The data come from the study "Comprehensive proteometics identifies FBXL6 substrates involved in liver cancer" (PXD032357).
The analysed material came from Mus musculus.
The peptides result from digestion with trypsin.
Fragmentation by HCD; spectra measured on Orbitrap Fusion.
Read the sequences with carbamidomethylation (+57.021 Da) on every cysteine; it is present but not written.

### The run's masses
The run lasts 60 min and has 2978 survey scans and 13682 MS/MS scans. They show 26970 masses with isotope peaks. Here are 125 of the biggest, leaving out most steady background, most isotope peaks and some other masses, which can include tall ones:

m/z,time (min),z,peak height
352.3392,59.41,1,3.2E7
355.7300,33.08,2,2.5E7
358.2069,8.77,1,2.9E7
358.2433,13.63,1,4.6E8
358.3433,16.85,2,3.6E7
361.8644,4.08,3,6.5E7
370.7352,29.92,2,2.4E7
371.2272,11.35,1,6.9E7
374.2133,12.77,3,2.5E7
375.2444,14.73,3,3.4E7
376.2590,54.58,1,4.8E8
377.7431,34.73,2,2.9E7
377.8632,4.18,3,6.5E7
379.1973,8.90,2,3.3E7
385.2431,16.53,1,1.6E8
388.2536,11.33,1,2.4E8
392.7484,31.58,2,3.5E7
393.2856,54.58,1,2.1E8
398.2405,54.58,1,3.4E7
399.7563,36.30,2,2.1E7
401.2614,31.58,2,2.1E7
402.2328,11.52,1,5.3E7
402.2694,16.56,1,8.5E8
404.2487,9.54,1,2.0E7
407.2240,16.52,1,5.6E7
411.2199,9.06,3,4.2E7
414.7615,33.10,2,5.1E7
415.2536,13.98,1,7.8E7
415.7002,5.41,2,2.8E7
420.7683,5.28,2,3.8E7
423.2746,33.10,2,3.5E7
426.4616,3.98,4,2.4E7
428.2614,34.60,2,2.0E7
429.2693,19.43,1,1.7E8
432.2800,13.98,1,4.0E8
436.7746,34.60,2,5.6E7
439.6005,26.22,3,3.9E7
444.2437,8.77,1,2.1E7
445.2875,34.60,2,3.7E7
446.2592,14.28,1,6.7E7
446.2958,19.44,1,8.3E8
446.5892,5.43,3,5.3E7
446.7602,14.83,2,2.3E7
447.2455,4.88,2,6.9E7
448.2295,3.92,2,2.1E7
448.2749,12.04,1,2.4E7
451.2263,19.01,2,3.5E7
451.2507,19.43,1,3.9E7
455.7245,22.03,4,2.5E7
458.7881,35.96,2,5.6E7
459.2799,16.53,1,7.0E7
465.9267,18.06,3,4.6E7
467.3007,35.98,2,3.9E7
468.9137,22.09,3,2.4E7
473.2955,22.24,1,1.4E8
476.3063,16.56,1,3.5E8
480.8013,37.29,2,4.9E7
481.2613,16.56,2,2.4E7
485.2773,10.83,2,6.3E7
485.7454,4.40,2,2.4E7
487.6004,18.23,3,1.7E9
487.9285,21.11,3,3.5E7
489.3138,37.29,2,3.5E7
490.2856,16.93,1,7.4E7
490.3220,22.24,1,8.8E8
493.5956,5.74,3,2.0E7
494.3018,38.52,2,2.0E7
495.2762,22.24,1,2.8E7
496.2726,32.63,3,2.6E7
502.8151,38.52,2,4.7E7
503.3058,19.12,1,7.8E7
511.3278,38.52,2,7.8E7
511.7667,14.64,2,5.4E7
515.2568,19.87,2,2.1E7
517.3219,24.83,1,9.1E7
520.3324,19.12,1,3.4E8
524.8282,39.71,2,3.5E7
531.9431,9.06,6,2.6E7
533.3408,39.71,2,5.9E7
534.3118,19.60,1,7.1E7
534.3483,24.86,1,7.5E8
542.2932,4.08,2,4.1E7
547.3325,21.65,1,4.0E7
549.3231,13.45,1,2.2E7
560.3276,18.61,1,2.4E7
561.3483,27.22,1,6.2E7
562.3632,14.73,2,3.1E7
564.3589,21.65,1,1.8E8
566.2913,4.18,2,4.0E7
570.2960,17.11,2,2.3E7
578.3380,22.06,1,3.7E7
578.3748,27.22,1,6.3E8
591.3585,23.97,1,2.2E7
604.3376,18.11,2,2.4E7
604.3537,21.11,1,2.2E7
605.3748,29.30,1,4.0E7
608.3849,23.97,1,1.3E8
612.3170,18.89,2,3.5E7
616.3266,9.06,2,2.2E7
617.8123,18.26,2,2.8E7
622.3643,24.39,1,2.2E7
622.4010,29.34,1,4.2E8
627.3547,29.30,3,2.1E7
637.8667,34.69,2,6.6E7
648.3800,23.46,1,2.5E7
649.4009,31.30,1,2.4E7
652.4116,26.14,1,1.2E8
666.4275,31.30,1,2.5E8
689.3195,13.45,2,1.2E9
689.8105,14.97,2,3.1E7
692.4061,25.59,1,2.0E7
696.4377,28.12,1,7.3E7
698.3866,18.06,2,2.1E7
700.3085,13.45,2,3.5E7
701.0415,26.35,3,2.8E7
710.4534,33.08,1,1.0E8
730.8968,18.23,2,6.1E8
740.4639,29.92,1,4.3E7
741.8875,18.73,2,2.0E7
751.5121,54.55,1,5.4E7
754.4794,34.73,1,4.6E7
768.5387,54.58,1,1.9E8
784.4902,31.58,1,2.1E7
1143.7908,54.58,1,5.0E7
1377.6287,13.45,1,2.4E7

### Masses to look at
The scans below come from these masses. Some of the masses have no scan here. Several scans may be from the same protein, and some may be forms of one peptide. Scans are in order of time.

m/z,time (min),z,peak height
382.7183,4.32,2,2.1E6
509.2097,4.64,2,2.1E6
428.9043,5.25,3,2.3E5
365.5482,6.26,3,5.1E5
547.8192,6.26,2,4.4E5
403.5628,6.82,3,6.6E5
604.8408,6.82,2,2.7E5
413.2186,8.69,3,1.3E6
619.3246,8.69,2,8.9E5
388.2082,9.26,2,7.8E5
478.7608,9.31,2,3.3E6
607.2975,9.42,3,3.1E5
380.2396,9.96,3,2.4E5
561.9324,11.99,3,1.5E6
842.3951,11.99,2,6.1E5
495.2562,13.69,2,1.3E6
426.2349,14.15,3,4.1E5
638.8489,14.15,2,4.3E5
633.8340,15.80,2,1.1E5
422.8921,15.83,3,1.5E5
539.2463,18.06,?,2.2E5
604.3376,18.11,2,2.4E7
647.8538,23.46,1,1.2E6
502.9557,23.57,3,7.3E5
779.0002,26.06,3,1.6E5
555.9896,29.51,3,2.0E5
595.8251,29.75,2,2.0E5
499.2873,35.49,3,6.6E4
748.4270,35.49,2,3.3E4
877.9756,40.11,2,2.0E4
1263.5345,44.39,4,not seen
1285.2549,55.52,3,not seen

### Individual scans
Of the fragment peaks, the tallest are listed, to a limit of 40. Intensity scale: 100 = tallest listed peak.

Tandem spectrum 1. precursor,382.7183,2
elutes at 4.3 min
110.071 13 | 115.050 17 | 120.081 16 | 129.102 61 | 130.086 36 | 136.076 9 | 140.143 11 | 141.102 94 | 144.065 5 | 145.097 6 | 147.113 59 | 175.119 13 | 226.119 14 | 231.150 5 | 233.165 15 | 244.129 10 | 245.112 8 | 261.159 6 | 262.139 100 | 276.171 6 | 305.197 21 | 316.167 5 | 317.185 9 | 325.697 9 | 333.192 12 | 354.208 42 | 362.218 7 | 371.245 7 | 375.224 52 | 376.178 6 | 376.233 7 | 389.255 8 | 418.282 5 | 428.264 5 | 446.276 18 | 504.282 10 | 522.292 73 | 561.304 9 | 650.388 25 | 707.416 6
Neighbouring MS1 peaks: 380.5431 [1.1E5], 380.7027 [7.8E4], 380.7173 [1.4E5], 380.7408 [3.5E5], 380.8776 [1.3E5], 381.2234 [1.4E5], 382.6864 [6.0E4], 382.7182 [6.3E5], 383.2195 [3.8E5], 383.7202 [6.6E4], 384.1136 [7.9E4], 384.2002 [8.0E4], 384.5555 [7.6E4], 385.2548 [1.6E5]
Assignment: GGKFLDK
Posterior probability: 55%
Could also be: GKGFLDK, 20%
The order of two neighbouring residues is in doubt.
Explained peaks (best match): y2 at 262.139, y4 at 522.292, y1-H2O at 129.102, y1 at 147.113, y3 at 375.224, y6^2 at 354.208, y1-NH3 at 130.086, y5 at 650.388, internal-GKFL at 446.276, b2 at 115.050, imm. F at 120.081, internal-FL-CO at 233.165, b3-NH3 at 226.119, internal-GKF at 333.192, y2-H2O at 244.129, y4-H2O at 504.282, y5^2 at 325.697, y5-NH3^2 at 317.185, internal-KFL at 389.255, y2-NH3 at 245.112, internal-FL at 261.159, internal-KF at 276.171

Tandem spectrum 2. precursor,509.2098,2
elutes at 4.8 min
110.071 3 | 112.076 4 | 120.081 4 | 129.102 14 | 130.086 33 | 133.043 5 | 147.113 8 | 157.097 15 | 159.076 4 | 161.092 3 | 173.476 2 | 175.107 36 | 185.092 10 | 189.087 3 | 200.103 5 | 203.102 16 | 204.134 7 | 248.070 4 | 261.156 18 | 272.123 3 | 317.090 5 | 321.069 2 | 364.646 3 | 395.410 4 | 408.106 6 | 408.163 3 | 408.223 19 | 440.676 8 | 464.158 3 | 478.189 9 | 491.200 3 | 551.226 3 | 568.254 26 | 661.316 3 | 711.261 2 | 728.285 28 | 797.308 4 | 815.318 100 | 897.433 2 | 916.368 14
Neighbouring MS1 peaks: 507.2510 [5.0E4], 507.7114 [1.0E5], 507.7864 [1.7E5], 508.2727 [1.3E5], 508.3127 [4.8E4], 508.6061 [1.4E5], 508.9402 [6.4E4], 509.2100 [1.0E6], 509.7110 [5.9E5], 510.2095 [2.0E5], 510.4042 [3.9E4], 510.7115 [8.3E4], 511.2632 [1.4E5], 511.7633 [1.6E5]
Assignment: TTSCCFGGK
Posterior probability: 99%
Could also be: none
Explained peaks: y7 at 815.318, a2 at 175.107, y1-NH3 at 130.086, y6 at 728.285, y5 at 568.254, y4 at 408.223, y3 at 261.156, b2 at 203.102, y1-H2O at 129.102, y8 at 916.368, b2-H2O at 185.092, y1 at 147.113, y2 at 204.134, imm. C(cam) at 133.043, imm. F at 120.081, internal-SC at 248.070, y7-H2O at 797.308, y6^2 at 364.646, y7^2 at 408.163, y5-NH3 at 551.226, b3-H2O at 272.123, internal-TS at 189.087, internal-TS-CO at 161.092, internal-CC at 321.069, y6-NH3 at 711.261

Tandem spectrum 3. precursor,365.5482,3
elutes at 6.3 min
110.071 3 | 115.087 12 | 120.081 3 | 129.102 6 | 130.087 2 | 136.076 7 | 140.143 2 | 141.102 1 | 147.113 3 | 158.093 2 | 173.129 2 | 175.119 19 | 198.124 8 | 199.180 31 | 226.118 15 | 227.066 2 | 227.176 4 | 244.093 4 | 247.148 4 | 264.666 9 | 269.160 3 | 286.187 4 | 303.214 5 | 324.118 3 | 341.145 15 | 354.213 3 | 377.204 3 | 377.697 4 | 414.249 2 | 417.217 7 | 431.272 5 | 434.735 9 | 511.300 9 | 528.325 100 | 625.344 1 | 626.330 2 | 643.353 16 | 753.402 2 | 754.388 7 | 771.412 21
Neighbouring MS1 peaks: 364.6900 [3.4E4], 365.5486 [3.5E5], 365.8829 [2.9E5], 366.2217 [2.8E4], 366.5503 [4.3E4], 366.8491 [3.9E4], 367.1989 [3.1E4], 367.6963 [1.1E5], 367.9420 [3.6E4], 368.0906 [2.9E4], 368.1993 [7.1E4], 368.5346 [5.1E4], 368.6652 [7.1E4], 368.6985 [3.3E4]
Assignment: LLPQDPQKR
Posterior probability: 99%
Could also be: none
Explained peaks: y4 at 528.325, a2 at 199.180, y6 at 771.412, y1 at 175.119, y5 at 643.353, internal-PQ at 226.118, internal-PQD at 341.145, y4^2 at 264.666, y4-NH3 at 511.300, y7^2 at 434.735, internal-PQ-CO at 198.124, y6-NH3 at 754.388, y3 at 431.272, y2 at 303.214, y6-NH3^2 at 377.697, b2 at 227.176, internal-QD at 244.093, y2-NH3 at 286.187, y6-H2O^2 at 377.204, internal-PQK at 354.213, y5-NH3 at 626.330, y3-NH3 at 414.249, y6-H2O at 753.402, y1-NH3 at 158.093, y5-H2O at 625.344

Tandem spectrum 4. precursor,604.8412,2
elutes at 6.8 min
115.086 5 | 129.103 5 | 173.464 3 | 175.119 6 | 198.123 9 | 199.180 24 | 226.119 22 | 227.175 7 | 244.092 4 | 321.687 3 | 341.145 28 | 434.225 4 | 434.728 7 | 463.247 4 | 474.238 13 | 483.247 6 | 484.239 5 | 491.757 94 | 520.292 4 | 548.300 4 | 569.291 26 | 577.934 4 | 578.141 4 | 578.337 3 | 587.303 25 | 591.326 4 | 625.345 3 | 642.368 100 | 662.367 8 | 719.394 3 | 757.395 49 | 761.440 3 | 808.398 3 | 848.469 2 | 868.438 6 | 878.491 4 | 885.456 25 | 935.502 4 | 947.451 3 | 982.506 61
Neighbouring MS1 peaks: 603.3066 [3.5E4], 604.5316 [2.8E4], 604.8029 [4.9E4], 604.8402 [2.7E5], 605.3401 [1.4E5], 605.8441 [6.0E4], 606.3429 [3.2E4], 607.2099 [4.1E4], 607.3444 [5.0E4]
Relative to scan 3, the neutral mass is about 114.05 Da heavier. The peaks in common include scan 3's b2 and y1. Shifted by that mass, divided by the ion's charge: scan 3's y4 to 642.368, y4^2 to 321.687, y5 to 757.395, y6 to 885.456, y7^2 to 491.757.
Assignment: LLPQDPQK[+114.0429]R
Posterior probability: 99%
Could also be: none
Explained peaks: y4 at 642.368, y7^2 at 491.757, y7 at 982.506, y5 at 757.395, internal-PQD at 341.145, y6 at 885.456, a2 at 199.180, internal-PQ at 226.119, internal-PQ-CO at 198.123, b2 at 227.175, y1 at 175.119, y7-NH3^2 at 483.247, y8^2 at 548.300, y6-H2O^2 at 434.225, internal-QD at 244.092, y4^2 at 321.687, internal-PQDPQK[+114.0429] at 808.398, y4-NH3 at 625.345

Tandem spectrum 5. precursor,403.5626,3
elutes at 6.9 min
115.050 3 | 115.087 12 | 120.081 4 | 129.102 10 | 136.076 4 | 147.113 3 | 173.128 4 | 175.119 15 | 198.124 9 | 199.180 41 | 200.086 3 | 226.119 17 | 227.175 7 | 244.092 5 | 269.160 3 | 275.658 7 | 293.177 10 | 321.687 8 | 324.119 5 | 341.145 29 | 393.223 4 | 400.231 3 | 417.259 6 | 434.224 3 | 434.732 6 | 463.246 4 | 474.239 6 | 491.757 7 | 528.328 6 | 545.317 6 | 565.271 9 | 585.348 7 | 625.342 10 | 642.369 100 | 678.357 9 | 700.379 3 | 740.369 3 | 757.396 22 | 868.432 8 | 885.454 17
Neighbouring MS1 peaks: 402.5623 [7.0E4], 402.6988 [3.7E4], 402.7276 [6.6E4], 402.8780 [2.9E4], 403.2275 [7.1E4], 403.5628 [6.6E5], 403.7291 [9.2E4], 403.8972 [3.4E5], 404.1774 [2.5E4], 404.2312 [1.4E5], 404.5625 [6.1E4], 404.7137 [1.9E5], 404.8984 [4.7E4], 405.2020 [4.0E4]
Same neutral mass as scan 4, at another charge and at about the same time. The peaks in common include scan 4's b2, y1, y4, y4^2, y5, y6 and y7^2.
Assignment: LLPQDPQK[+114.0429]R
Posterior probability: 99%
Could also be: none
Explained peaks: y4 at 642.369, a2 at 199.180, internal-PQD at 341.145, y5 at 757.396, internal-PQ at 226.119, y6 at 885.454, y1 at 175.119, y4-NH3 at 625.342, internal-PQ-CO at 198.124, y4^2 at 321.687, y6-NH3 at 868.432, b2 at 227.175, y7^2 at 491.757, y2 at 417.259, y3 at 545.317, internal-QD at 244.092, y6-H2O^2 at 434.224, y2-NH3 at 400.231, y5-NH3 at 740.369

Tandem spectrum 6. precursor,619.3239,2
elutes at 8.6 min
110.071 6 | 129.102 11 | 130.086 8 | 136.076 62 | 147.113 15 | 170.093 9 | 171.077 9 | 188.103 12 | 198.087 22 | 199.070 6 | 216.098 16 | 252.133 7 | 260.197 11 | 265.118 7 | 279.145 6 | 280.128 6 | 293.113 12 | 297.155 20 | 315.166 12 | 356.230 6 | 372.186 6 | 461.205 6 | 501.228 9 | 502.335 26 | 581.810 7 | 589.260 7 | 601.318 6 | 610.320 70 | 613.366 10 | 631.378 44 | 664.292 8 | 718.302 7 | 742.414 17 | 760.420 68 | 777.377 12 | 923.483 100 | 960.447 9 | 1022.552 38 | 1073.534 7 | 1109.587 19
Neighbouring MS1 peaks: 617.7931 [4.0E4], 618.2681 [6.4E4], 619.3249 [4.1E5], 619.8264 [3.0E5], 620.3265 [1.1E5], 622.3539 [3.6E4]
Assignment: QSVYEEK[+114.0429]LK
Posterior probability: 99%
Could also be: none
Explained peaks: y6 at 923.483, precursor-H2O^2 at 610.320, y5 at 760.420, imm. Y at 136.076, y4 at 631.378, y7 at 1022.552, y3 at 502.335, b2-H2O at 198.087, b3-H2O at 297.155, y8 at 1109.587, y5-H2O at 742.414, b2 at 216.098, y1 at 147.113, internal-YE at 293.113, b3 at 315.166, a2 at 188.103, y1-H2O at 129.102, y2 at 260.197, y4-H2O at 613.366, b7-H2O at 960.447, internal-EEK[+114.0429] at 501.228, y1-NH3 at 130.086, internal-YEEK[+114.0429] at 664.292, b6-H2O at 718.302, b8-H2O at 1073.534, internal-YE-CO at 265.118, b5-H2O at 589.260, b4-NH3 at 461.205, internal-K[+114.0429]L at 356.230, b2-NH3 at 199.070, internal-EK[+114.0429] at 372.186

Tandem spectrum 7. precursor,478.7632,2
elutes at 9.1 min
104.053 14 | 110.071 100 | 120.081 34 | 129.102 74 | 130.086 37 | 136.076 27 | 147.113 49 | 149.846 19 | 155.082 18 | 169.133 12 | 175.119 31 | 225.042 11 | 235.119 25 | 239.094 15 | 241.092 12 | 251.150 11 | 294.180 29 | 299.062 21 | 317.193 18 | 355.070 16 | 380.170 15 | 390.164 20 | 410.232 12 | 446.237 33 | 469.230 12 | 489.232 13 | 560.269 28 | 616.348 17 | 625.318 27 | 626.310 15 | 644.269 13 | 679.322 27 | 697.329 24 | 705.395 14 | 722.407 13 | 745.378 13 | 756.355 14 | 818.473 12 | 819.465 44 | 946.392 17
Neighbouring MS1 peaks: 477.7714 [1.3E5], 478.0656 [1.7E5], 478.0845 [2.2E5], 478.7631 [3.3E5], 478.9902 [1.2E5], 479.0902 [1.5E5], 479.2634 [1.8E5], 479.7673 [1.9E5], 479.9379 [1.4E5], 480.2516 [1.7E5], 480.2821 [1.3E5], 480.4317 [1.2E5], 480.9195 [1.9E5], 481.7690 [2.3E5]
Assignment: HPYEVAIK
Posterior probability: 99%
Could also be: none
Explained peaks: imm. H at 110.071, y1-H2O at 129.102, y1 at 147.113, y7 at 819.465, y1-NH3 at 130.086, internal-PYEVA at 560.269, b6-H2O at 679.322, imm. Y at 136.076, b2 at 235.119, b6 at 697.329, internal-PYE at 390.164, b3-H2O at 380.170, y6 at 722.407, internal-PYEV at 489.232, y7^2 at 410.232

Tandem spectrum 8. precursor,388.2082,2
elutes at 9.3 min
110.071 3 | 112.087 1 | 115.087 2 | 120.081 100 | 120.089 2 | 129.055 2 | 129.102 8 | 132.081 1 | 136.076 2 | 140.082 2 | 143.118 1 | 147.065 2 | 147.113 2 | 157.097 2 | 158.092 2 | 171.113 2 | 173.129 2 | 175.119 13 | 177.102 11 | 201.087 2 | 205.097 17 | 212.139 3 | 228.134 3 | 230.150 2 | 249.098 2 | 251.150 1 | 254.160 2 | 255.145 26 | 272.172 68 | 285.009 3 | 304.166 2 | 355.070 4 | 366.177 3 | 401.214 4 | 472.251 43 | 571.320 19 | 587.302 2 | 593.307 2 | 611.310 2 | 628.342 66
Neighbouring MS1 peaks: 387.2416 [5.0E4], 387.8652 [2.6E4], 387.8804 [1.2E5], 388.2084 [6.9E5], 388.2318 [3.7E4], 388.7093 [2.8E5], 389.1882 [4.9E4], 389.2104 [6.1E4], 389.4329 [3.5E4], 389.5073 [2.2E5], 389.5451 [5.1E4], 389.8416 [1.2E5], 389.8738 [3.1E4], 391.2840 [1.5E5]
Assignment: FGVAEPR
Posterior probability: 95%
Could also be: none
Explained peaks: imm. F at 120.081, y2 at 272.172, y6 at 628.342, y4 at 472.251, y2-NH3 at 255.145, y5 at 571.320, b2 at 205.097, y1 at 175.119, a2 at 177.102, internal-GV-CO at 129.102, y3 at 401.214, internal-GVA at 228.134, y1-NH3 at 158.092, internal-GV at 157.097, internal-AE at 201.087, b3 at 304.166, y2-H2O at 254.160, internal-VA at 171.113, y6-NH3 at 611.310, internal-VA-CO at 143.118, imm. R-NH3 at 112.087

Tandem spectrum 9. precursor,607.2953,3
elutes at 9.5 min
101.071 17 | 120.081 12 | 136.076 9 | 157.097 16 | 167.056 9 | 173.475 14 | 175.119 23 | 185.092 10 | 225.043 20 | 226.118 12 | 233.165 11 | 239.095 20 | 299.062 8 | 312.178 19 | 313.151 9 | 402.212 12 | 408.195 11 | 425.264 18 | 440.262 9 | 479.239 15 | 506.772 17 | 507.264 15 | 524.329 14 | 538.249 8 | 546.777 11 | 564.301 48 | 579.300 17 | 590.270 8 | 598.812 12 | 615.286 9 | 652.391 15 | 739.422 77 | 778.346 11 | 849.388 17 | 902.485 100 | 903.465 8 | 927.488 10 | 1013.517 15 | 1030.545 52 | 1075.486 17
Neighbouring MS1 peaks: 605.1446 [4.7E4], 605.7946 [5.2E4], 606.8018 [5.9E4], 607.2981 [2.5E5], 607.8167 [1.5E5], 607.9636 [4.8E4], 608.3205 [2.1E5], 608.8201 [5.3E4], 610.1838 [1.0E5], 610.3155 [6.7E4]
Assignment: LFQK[+114.0429]NPEAYSHSER
Posterior probability: 90%
Could also be: none
Explained peaks: y1 at 175.119, y9 at 1075.486, y7 at 849.388, imm. Q at 101.071, imm. F at 120.081, a2 at 233.165, y6 at 778.346, imm. Y at 136.076, y5 at 615.286, y9^2 at 538.249
Likely interfering peptide: SPQYSQVIHR (2+), giving b2 at 185.092, y2 at 312.178, b3 at 313.151, y3 at 425.264, y4 at 524.329, y5 at 652.391, y6 at 739.422, y7 at 902.485, b8 at 903.465, y8 at 1030.545

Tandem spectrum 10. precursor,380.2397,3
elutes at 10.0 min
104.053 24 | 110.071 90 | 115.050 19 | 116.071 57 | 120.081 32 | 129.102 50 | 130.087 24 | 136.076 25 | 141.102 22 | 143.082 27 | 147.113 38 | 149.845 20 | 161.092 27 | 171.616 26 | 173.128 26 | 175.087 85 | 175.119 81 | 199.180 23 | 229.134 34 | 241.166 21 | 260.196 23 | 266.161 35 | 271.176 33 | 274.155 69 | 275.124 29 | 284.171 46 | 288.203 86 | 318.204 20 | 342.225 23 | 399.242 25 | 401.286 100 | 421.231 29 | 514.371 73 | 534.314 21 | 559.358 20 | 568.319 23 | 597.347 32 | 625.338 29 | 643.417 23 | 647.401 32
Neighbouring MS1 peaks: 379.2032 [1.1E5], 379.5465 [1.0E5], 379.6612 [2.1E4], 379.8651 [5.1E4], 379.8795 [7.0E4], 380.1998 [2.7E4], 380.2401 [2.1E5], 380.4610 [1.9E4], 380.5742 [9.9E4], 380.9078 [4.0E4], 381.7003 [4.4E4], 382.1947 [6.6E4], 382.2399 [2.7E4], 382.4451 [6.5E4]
Assignment: RK[+114.0429]PELILR
Posterior probability: 90%
Could also be: RK[+114.0429]PEIILR, 10%
The I/L forms fit the peaks equally well.
Explained peaks (best match): y3 at 401.286, y2 at 288.203, y1 at 175.119, y4 at 514.371, y2-NH3 at 271.176, a4 at 597.347, b4 at 625.338, b2 at 399.242, y5 at 643.417

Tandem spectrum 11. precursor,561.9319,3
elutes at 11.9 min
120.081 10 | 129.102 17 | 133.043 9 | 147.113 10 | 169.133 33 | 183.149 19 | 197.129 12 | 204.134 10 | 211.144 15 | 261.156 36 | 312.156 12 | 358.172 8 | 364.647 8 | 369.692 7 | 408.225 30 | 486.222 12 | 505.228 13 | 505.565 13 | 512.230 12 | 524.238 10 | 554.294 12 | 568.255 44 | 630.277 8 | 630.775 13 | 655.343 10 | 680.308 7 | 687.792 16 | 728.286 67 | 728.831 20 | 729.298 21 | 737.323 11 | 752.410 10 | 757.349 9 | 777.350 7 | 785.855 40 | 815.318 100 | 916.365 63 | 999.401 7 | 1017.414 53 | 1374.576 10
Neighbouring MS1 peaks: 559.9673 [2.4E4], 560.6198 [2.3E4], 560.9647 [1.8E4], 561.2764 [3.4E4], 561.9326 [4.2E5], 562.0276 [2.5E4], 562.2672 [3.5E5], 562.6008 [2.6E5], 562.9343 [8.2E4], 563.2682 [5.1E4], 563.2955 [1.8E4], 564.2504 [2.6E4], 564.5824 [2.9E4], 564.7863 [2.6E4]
Relative to scan 2, the neutral mass is about 666.37 Da heavier. Recurring here: that scan's y2, y3, y4, y5, y6, y6^2, y7 and y8.
Assignment: LPVDK[+114.0429]TTSCCFGGK
Posterior probability: 99%
Could also be: none
Explained peaks: y7 at 815.318, y6 at 728.286, y8 at 916.365, y9 at 1017.414, y5 at 568.255, y13^2 at 785.855, y3 at 261.156, internal-PV-CO at 169.133, y4 at 408.225, a2 at 183.149, y1-H2O at 129.102, y11^2 at 687.792, b2 at 211.144, internal-PVD at 312.156, internal-PVDK[+114.0429] at 554.294, internal-PV at 197.129, y12^2 at 737.323, y2 at 204.134, imm. F at 120.081, y1 at 147.113, y13^3 at 524.238, internal-PVDK[+114.0429]T at 655.343, y11 at 1374.576, imm. C(cam) at 133.043, internal-DK[+114.0429] at 358.172, y6^2 at 364.647, y10^2 at 630.277, y9-H2O at 999.401

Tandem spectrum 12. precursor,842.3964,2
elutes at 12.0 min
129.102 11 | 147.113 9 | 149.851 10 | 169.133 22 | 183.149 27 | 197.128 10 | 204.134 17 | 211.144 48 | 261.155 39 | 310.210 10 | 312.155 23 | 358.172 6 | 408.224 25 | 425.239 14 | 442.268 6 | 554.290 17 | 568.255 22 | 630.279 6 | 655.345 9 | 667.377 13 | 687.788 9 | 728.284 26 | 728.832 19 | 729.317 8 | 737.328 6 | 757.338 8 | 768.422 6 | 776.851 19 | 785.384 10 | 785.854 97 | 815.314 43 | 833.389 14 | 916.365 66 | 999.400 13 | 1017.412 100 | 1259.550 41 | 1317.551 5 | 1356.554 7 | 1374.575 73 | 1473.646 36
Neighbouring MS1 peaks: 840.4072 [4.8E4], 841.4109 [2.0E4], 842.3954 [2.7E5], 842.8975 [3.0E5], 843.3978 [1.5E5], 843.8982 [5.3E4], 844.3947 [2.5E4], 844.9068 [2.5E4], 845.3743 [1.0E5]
The same neutral mass as scan 11, in a different charge state and at about the same time. Recurring here: that scan's y7, y8, y9, y10^2, y11, y11^2, y12^2 and y13^2.
Assignment: LPVDK[+114.0429]TTSCCFGGK
Posterior probability: 99%
Could also be: none
Explained peaks: y9 at 1017.412, y13^2 at 785.854, y11 at 1374.575, y8 at 916.365, b2 at 211.144, y7 at 815.314, y10 at 1259.550, y3 at 261.155, y12 at 1473.646, a2 at 183.149, y6 at 728.284, y4 at 408.224, internal-PVD at 312.155, internal-PV-CO at 169.133, y5 at 568.255, y13-H2O^2 at 776.851, internal-PVDK[+114.0429] at 554.290, y2 at 204.134, precursor-H2O^2 at 833.389, b4 at 425.239, b5 at 667.377, y9-H2O at 999.400, y1-H2O at 129.102, b3 at 310.210, internal-PV at 197.128, y11^2 at 687.788, internal-PVDK[+114.0429]T at 655.345, y1 at 147.113, internal-DK[+114.0429] at 358.172, y12^2 at 737.328, y10^2 at 630.279, b6 at 768.422

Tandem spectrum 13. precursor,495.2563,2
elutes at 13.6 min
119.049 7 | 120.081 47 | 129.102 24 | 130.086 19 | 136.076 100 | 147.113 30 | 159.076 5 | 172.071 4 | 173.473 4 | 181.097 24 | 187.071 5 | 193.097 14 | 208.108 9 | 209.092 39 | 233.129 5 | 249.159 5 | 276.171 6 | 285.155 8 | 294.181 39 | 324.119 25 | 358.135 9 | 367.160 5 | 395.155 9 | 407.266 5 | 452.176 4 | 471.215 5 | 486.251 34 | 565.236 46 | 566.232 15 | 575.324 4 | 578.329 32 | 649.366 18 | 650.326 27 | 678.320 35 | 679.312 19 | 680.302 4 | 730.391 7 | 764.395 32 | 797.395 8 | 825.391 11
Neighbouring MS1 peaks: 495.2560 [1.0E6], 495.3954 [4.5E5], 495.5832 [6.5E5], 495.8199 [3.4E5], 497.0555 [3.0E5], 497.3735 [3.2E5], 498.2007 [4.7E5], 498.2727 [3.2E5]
Assignment: QPDAGNIFK
Posterior probability: 99%
Could also be: none
Explained peaks: imm. F at 120.081, b6-H2O at 565.236, b2-NH3 at 209.092, y2 at 294.181, b7-H2O at 678.320, precursor-H2O^2 at 486.251, y7 at 764.395, y5 at 578.329, y1 at 147.113, b3-NH3 at 324.119, y1-H2O at 129.102, y1-NH3 at 130.086, y6 at 649.366, b8-H2O at 825.391, b4-NH3 at 395.155, internal-DAGN at 358.135, b2-H2O at 208.108, internal-GNI at 285.155, y2-H2O at 276.171, y3 at 407.266, internal-DA-CO at 159.076, internal-DA at 187.071, b5-NH3 at 452.176, internal-GN at 172.071

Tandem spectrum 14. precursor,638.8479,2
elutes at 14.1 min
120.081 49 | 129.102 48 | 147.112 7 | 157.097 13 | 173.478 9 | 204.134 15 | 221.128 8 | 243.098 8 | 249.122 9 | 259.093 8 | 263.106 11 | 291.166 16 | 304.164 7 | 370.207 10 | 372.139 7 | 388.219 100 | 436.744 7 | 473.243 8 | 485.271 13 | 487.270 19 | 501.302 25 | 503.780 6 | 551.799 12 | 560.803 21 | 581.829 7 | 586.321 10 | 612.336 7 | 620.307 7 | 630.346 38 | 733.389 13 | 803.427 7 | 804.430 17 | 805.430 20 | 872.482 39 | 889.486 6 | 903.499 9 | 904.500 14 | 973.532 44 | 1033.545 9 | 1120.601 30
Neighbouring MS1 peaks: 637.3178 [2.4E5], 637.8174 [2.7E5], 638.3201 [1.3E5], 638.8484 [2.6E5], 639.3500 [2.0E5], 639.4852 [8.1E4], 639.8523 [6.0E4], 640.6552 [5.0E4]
Assignment: GVFTK[+114.0429]ELPSGK
Posterior probability: 99%
Could also be: none
Explained peaks: y4 at 388.219, imm. F at 120.081, a2 at 129.102, y8 at 973.532, y7 at 872.482, y6 at 630.346, y9 at 1120.601, y5 at 501.302, y9^2 at 560.803, y8^2 at 487.270, y3 at 291.166, y2 at 204.134, b2 at 157.097, internal-K[+114.0429]EL at 485.271, y9-H2O^2 at 551.799, internal-TK[+114.0429]EL at 586.321, y4-H2O at 370.207, internal-FT at 249.122, internal-FT-CO at 221.128, internal-FTK[+114.0429]E at 620.307, y7^2 at 436.744, y1 at 147.112, b3 at 304.164, y6-H2O at 612.336

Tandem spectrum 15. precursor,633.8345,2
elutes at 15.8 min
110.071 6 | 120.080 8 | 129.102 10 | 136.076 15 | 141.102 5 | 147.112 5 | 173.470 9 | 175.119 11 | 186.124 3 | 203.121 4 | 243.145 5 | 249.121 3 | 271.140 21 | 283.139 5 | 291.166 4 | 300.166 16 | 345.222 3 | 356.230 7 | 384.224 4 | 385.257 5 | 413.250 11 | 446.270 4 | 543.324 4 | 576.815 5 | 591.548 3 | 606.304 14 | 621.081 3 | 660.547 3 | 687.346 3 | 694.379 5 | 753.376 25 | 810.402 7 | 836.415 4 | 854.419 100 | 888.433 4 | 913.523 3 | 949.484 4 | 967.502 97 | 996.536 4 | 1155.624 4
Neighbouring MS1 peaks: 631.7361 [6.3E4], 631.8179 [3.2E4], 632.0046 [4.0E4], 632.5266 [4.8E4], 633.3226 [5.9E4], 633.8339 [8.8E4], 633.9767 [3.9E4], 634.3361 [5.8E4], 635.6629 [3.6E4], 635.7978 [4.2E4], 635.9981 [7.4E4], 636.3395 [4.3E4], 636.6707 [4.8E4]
Assignment: GK[+114.0429]ITFCTGIR
Posterior probability: 99%
Could also be: none
Explained peaks: y7 at 854.419, y8 at 967.502, y6 at 753.376, b2 at 300.166, y5 at 606.304, b3 at 413.250, y1 at 175.119, imm. F at 120.080, internal-K[+114.0429]I at 356.230, b2-NH3 at 283.139, a3 at 385.257, y4 at 446.270, y8-H2O at 949.484, y7-H2O at 836.415, y3 at 345.222, internal-TF at 249.121

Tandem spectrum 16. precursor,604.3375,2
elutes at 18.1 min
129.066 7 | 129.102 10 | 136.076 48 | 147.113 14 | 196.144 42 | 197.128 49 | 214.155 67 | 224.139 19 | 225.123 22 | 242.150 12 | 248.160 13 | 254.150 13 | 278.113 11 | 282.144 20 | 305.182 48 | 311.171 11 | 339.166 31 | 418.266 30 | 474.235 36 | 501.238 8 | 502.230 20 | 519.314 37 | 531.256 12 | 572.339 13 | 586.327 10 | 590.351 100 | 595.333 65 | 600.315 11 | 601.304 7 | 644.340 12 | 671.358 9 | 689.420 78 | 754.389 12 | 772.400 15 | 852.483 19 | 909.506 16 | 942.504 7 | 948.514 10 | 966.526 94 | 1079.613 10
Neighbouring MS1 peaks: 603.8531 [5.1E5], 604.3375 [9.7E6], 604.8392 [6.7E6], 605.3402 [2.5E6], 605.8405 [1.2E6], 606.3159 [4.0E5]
Assignment: QLGGYVATIGTK
Posterior probability: 99%
Could also be: none
Explained peaks: y6 at 590.351, y10 at 966.526, y7 at 689.420, a2 at 214.155, precursor-H2O^2 at 595.333, imm. Y at 136.076, y3 at 305.182, y5 at 519.314, b4-NH3 at 339.166, y4 at 418.266, b2-NH3 at 225.123, b5-NH3 at 502.230, b3-NH3 at 282.144, b2-H2O at 224.139, y8 at 852.483, y9 at 909.506, b8-H2O at 772.400, y1 at 147.113, y6-H2O at 572.339, y2 at 248.160, b2 at 242.150, internal-GGY at 278.113, b6-H2O at 600.315, y10-H2O at 948.514, y11 at 1079.613, y1-H2O at 129.102, b7-H2O at 671.358, b6-NH3 at 601.304, b10-H2O at 942.504

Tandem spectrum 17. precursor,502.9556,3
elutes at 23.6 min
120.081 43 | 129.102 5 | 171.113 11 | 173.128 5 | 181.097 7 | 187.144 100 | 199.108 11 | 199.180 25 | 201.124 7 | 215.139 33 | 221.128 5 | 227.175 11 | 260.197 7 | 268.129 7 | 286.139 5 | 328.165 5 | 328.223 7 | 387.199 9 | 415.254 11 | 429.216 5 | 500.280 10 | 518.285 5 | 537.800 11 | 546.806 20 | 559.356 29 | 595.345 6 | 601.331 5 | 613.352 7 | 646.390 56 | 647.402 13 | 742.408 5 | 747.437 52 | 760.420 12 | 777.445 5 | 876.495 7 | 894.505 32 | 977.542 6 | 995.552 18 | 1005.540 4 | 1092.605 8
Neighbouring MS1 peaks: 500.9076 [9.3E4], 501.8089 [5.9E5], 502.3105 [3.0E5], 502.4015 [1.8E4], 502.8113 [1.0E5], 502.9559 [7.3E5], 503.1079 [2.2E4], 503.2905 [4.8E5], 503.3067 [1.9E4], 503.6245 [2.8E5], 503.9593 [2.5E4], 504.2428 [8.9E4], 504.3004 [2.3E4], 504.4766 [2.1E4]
Assignment: TLLSPTFTSGK[+114.0429]LK
Posterior probability: 99%
Could also be: none
Explained peaks: a2 at 187.144, y5 at 646.390, y6 at 747.437, imm. F at 120.081, b2 at 215.139, y7 at 894.505, y4 at 559.356, internal-LL-CO at 199.180, y9^2 at 546.806, y8 at 995.552, b7 at 760.420, y9-H2O^2 at 537.800, internal-LL at 227.175, internal-PT at 199.108, b4 at 415.254, internal-PT-CO at 171.113, internal-SGK[+114.0429]L at 500.280, internal-SGK[+114.0429] at 387.199, y9 at 1092.605, b6 at 613.352, internal-PT-H2O at 181.097, internal-SPT-H2O at 268.129, y7-H2O at 876.495, y2 at 260.197, internal-LS at 201.124, b3 at 328.223, b6-H2O at 595.345, y8-H2O at 977.542, internal-SPT at 286.139, y1-H2O at 129.102, internal-LS-CO at 173.128, b7-H2O at 742.408

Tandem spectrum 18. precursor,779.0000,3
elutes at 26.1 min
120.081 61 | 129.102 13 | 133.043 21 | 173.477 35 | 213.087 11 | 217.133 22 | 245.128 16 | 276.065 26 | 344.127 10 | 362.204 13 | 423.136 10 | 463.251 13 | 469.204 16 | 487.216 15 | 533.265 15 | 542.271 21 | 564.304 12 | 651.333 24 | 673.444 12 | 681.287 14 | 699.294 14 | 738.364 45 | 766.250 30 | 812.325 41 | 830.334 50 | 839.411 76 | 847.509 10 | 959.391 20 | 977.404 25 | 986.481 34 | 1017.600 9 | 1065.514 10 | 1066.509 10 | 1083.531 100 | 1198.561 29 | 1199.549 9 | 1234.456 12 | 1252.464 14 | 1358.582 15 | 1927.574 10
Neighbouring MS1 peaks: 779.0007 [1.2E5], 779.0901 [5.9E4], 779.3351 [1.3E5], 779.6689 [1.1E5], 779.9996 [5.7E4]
Assignment: EK[+114.0429]DPDMFCDPFTSSTTTNK
Posterior probability: 99%
Could also be: none
Explained peaks: y10 at 1083.531, y8 at 839.411, imm. F at 120.081, b6 at 830.334, y7 at 738.364, b6-H2O at 812.325, y9 at 986.481, internal-PDMFCD at 766.250, y11 at 1198.561, internal-CD at 276.065, b7 at 977.404, y6 at 651.333, internal-PF-CO at 217.133, y10^2 at 542.271, imm. C(cam) at 133.043, b7-H2O at 959.391, b3-H2O at 469.204, internal-PF at 245.128, b3 at 487.216, y10-H2O^2 at 533.265, y12 at 1358.582, b5-H2O at 681.287, b9 at 1252.464, b5 at 699.294, y1-H2O at 129.102, y4 at 463.251, y3 at 362.204, y5 at 564.304, b9-H2O at 1234.456, internal-DP at 213.087, y10-NH3 at 1066.509, y10-H2O at 1065.514, internal-PDM at 344.127, internal-FCD at 423.136

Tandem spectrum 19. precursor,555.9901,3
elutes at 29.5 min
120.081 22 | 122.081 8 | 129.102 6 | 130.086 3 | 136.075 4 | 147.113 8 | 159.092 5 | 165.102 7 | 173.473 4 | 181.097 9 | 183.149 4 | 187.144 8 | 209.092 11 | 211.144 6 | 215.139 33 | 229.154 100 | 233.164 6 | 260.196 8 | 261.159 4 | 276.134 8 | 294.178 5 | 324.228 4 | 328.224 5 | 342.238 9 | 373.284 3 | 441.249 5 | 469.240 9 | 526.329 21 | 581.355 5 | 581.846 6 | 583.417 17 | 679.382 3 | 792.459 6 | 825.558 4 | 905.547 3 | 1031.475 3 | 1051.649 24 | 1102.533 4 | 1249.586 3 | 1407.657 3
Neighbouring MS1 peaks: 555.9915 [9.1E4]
Assignment: EPIFQPEK[+114.0429]PIILK
Posterior probability: 99%
Could also be: none
Explained peaks: y8 at 1051.649, imm. F at 120.081, y8^2 at 526.329, y5 at 583.417, b2-H2O at 209.092, b4-H2O at 469.240, y1 at 147.113, y2 at 260.196, y3^2 at 187.144, internal-PEK[+114.0429]PII at 792.459, y1-H2O at 129.102, y9-NH3^2 at 581.846, y9-H2O^2 at 581.355, y6 at 825.558, internal-PII at 324.228, y3 at 373.284, y1-NH3 at 130.086

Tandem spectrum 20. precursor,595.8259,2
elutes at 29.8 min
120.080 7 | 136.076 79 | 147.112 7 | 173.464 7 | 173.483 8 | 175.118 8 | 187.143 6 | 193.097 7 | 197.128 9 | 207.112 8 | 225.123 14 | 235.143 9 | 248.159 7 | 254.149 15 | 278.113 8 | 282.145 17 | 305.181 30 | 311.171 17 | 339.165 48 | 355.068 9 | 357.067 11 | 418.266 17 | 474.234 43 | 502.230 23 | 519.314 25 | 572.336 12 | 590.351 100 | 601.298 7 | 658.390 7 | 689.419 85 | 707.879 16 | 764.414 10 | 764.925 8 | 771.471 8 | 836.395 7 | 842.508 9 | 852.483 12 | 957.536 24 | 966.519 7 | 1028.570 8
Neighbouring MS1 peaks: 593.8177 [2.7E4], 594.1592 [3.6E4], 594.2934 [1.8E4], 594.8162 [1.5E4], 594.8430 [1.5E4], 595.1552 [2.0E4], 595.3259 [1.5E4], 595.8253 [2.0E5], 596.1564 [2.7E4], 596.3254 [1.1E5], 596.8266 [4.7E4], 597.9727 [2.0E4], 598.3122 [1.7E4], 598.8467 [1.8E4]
Relative to scan 16, this peptide measures about 17.02 Da lighter. Recurring here: that scan's y2, y3, y4, y5, y6, y7, y8 and y10. Shifted by that mass: scan 16's b2 to 225.123.
Assignment: [-17.0265]-QLGGYVATIGTK
Posterior probability: 99%
Could also be: none
Explained peaks: y6 at 590.351, y7 at 689.419, imm. Y at 136.076, b4 at 339.165, a5 at 474.234, y3 at 305.181, y5 at 519.314, b5 at 502.230, a4 at 311.171, b3 at 282.145, y4 at 418.266, a3 at 254.149, b2 at 225.123, y8 at 852.483, y6-H2O at 572.336, a2 at 197.128, internal-GGY at 278.113, b2-H2O at 207.112, b6 at 601.298, y2 at 248.159, y1 at 147.112, y10 at 966.519

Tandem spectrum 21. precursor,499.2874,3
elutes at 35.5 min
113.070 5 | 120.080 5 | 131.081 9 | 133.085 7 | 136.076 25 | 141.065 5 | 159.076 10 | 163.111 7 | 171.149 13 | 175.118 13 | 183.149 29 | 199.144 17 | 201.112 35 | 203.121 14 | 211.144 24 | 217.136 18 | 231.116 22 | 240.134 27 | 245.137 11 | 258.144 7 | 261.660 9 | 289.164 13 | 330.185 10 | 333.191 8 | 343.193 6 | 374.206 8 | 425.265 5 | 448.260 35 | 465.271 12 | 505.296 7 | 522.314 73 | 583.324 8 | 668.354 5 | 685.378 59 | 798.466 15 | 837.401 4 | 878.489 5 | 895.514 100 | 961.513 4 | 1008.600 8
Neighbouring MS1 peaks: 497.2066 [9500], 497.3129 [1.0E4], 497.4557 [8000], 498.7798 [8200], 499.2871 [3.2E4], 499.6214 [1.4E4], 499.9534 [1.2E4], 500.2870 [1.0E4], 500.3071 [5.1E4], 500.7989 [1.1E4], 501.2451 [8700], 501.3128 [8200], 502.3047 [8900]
Assignment: GTVVMIPIYPLHR
Posterior probability: 99%
Could also be: none
Explained peaks: y7 at 895.514, y4 at 522.314, y5 at 685.378, y7^2 at 448.260, internal-IP-CO at 183.149, b3-H2O at 240.134, imm. Y at 136.076, internal-IP at 211.144, internal-VM at 231.116, internal-VV at 199.144, y6 at 798.466, internal-VM-CO at 203.121, y1 at 175.118, internal-VV-CO at 171.149, b2 at 159.076, internal-VVM at 330.185, a2 at 131.081, y4^2 at 261.660, internal-PIY at 374.206, y8 at 1008.600, b6-H2O at 583.324, b3 at 258.144, y5^2 at 343.193, y7-NH3 at 878.489, b2-H2O at 141.065, y3 at 425.265, y5-NH3 at 668.354

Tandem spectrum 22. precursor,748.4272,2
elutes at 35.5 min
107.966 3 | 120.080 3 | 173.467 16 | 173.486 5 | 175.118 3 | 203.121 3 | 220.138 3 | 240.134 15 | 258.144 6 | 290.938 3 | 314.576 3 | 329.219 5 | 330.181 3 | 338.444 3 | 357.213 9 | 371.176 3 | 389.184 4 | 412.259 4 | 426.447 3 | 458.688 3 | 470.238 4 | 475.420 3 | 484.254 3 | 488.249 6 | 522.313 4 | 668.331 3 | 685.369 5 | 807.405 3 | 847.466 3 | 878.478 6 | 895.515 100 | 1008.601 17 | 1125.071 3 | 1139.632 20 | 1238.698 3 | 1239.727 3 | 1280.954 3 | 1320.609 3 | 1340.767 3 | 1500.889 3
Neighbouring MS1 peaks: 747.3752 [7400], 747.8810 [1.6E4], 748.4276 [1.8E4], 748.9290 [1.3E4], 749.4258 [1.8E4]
Same neutral mass as scan 21, in a different charge state and at about the same time. The peaks in common include that scan's b3, y1, y4, y5, y7 and y8.
Assignment: GTVVMIPIYPLHR
Posterior probability: 99%
Could also be: none
Explained peaks: y7 at 895.515, y9 at 1139.632, y8 at 1008.601, b3-H2O at 240.134, b4 at 357.213, b3 at 258.144, b5 at 488.249, y7-NH3 at 878.478, y5 at 685.369, a4 at 329.219, y4 at 522.313, b5-H2O at 470.238, internal-VVM at 330.181, y10 at 1238.698, y1 at 175.118

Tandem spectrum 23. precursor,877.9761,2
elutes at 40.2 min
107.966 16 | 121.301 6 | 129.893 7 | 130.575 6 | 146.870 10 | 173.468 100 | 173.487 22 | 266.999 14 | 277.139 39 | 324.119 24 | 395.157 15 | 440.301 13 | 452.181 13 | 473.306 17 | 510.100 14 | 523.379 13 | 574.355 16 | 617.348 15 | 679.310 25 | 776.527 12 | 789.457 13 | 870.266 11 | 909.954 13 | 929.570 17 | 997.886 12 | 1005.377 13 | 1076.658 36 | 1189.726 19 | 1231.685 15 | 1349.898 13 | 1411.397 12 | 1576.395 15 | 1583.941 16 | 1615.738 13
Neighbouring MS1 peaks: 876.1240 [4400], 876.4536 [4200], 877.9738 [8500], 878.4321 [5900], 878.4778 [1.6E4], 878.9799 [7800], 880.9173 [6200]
Assignment: [-17.0265]-QPDAGNIFK[+114.0429]ITGLGVK
Posterior probability: 99%
Could also be: none
Explained peaks: y9 at 1076.658, b7 at 679.310, b3 at 324.119, y10 at 1189.726, y5 at 473.306, y8 at 929.570, y6 at 574.355, b4 at 395.157, b5 at 452.181

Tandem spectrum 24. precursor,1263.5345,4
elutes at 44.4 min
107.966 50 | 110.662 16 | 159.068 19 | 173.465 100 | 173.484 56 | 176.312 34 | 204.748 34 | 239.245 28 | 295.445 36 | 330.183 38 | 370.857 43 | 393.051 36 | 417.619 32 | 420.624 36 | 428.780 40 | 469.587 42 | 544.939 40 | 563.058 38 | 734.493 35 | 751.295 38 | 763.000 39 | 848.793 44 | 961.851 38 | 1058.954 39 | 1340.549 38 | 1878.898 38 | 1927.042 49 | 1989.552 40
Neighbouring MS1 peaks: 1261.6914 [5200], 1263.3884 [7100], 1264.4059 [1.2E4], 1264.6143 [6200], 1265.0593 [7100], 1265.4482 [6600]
Assignment: not identified

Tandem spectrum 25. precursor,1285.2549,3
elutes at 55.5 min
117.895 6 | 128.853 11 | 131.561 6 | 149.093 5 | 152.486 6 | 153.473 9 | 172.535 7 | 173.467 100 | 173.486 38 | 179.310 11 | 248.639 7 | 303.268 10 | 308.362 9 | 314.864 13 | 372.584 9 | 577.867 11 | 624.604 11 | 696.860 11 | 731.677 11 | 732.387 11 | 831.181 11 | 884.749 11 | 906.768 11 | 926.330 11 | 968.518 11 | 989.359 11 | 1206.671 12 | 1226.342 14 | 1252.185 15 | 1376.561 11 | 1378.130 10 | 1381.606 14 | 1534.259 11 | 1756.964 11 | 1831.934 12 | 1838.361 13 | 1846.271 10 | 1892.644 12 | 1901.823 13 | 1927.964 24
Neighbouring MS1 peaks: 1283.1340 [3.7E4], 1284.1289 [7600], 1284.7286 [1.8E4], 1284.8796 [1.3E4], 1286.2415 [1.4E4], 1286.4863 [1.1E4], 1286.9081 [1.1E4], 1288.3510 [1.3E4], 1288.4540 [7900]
Assignment: no reliable match

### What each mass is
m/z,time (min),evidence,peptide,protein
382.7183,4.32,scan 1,GGKFLDK (uncertain),-
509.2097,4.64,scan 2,TTSCCFGGK,Rgn
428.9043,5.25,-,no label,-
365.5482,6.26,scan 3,LLPQDPQKR,Gstz1
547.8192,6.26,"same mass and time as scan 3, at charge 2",LLPQDPQKR,Gstz1
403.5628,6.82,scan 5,LLPQDPQK[+114.0429]R,Gstz1
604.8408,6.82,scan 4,LLPQDPQK[+114.0429]R,Gstz1
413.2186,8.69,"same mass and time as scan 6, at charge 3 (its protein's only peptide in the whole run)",QSVYEEK[+114.0429]LK,Eif3a (rests on one peptide)
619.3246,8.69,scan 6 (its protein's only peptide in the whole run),QSVYEEK[+114.0429]LK,Eif3a (rests on one peptide)
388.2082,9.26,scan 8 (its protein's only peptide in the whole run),FGVAEPR,Cox6c (rests on one peptide)
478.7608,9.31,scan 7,HPYEVAIK,Ehhadh
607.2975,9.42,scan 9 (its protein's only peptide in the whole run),LFQK[+114.0429]NPEAYSHSER,Xylb (rests on one peptide)
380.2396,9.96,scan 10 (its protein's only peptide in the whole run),RK[+114.0429]PELILR,Cyp4f15 (rests on one peptide)
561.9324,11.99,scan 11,LPVDK[+114.0429]TTSCCFGGK,Rgn
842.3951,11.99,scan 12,LPVDK[+114.0429]TTSCCFGGK,Rgn
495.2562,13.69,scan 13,QPDAGNIFK,Rgn
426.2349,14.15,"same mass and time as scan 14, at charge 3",GVFTK[+114.0429]ELPSGK,Prdx6
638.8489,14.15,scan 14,GVFTK[+114.0429]ELPSGK,Prdx6
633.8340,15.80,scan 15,GK[+114.0429]ITFCTGIR,Psmd4
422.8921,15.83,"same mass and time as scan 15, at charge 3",GK[+114.0429]ITFCTGIR,Psmd4
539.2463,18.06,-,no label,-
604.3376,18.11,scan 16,QLGGYVATIGTK,Rgn
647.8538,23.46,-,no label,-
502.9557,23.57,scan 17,TLLSPTFTSGK[+114.0429]LK,Cyp3a25
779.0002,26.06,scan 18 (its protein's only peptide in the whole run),EK[+114.0429]DPDMFCDPFTSSTTTNK,Eps15 (rests on one peptide)
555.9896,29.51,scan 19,EPIFQPEK[+114.0429]PIILK,Cyp3a25
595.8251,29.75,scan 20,[-17.0265]-QLGGYVATIGTK,Rgn
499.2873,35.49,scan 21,GTVVMIPIYPLHR,Cyp3a25
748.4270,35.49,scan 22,GTVVMIPIYPLHR,Cyp3a25
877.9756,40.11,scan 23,[-17.0265]-QPDAGNIFK[+114.0429]ITGLGVK,Rgn
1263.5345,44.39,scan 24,no label,-
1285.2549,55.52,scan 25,no label,-

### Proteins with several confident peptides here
- Scans 2, 11, 12, 13, 16, 20 and 23: 5 peptides of Regucalcin (Rgn, Q64374). These scans cover residues 65-76, 240-253 and 275-290 of its 299 residues.
- Scans 17, 19, 21 and 22: 3 peptides of Cytochrome P450 3A25 (Cyp3a25, O09158). These scans cover residues 131-143, 391-403 and 480-492 of its 503 residues.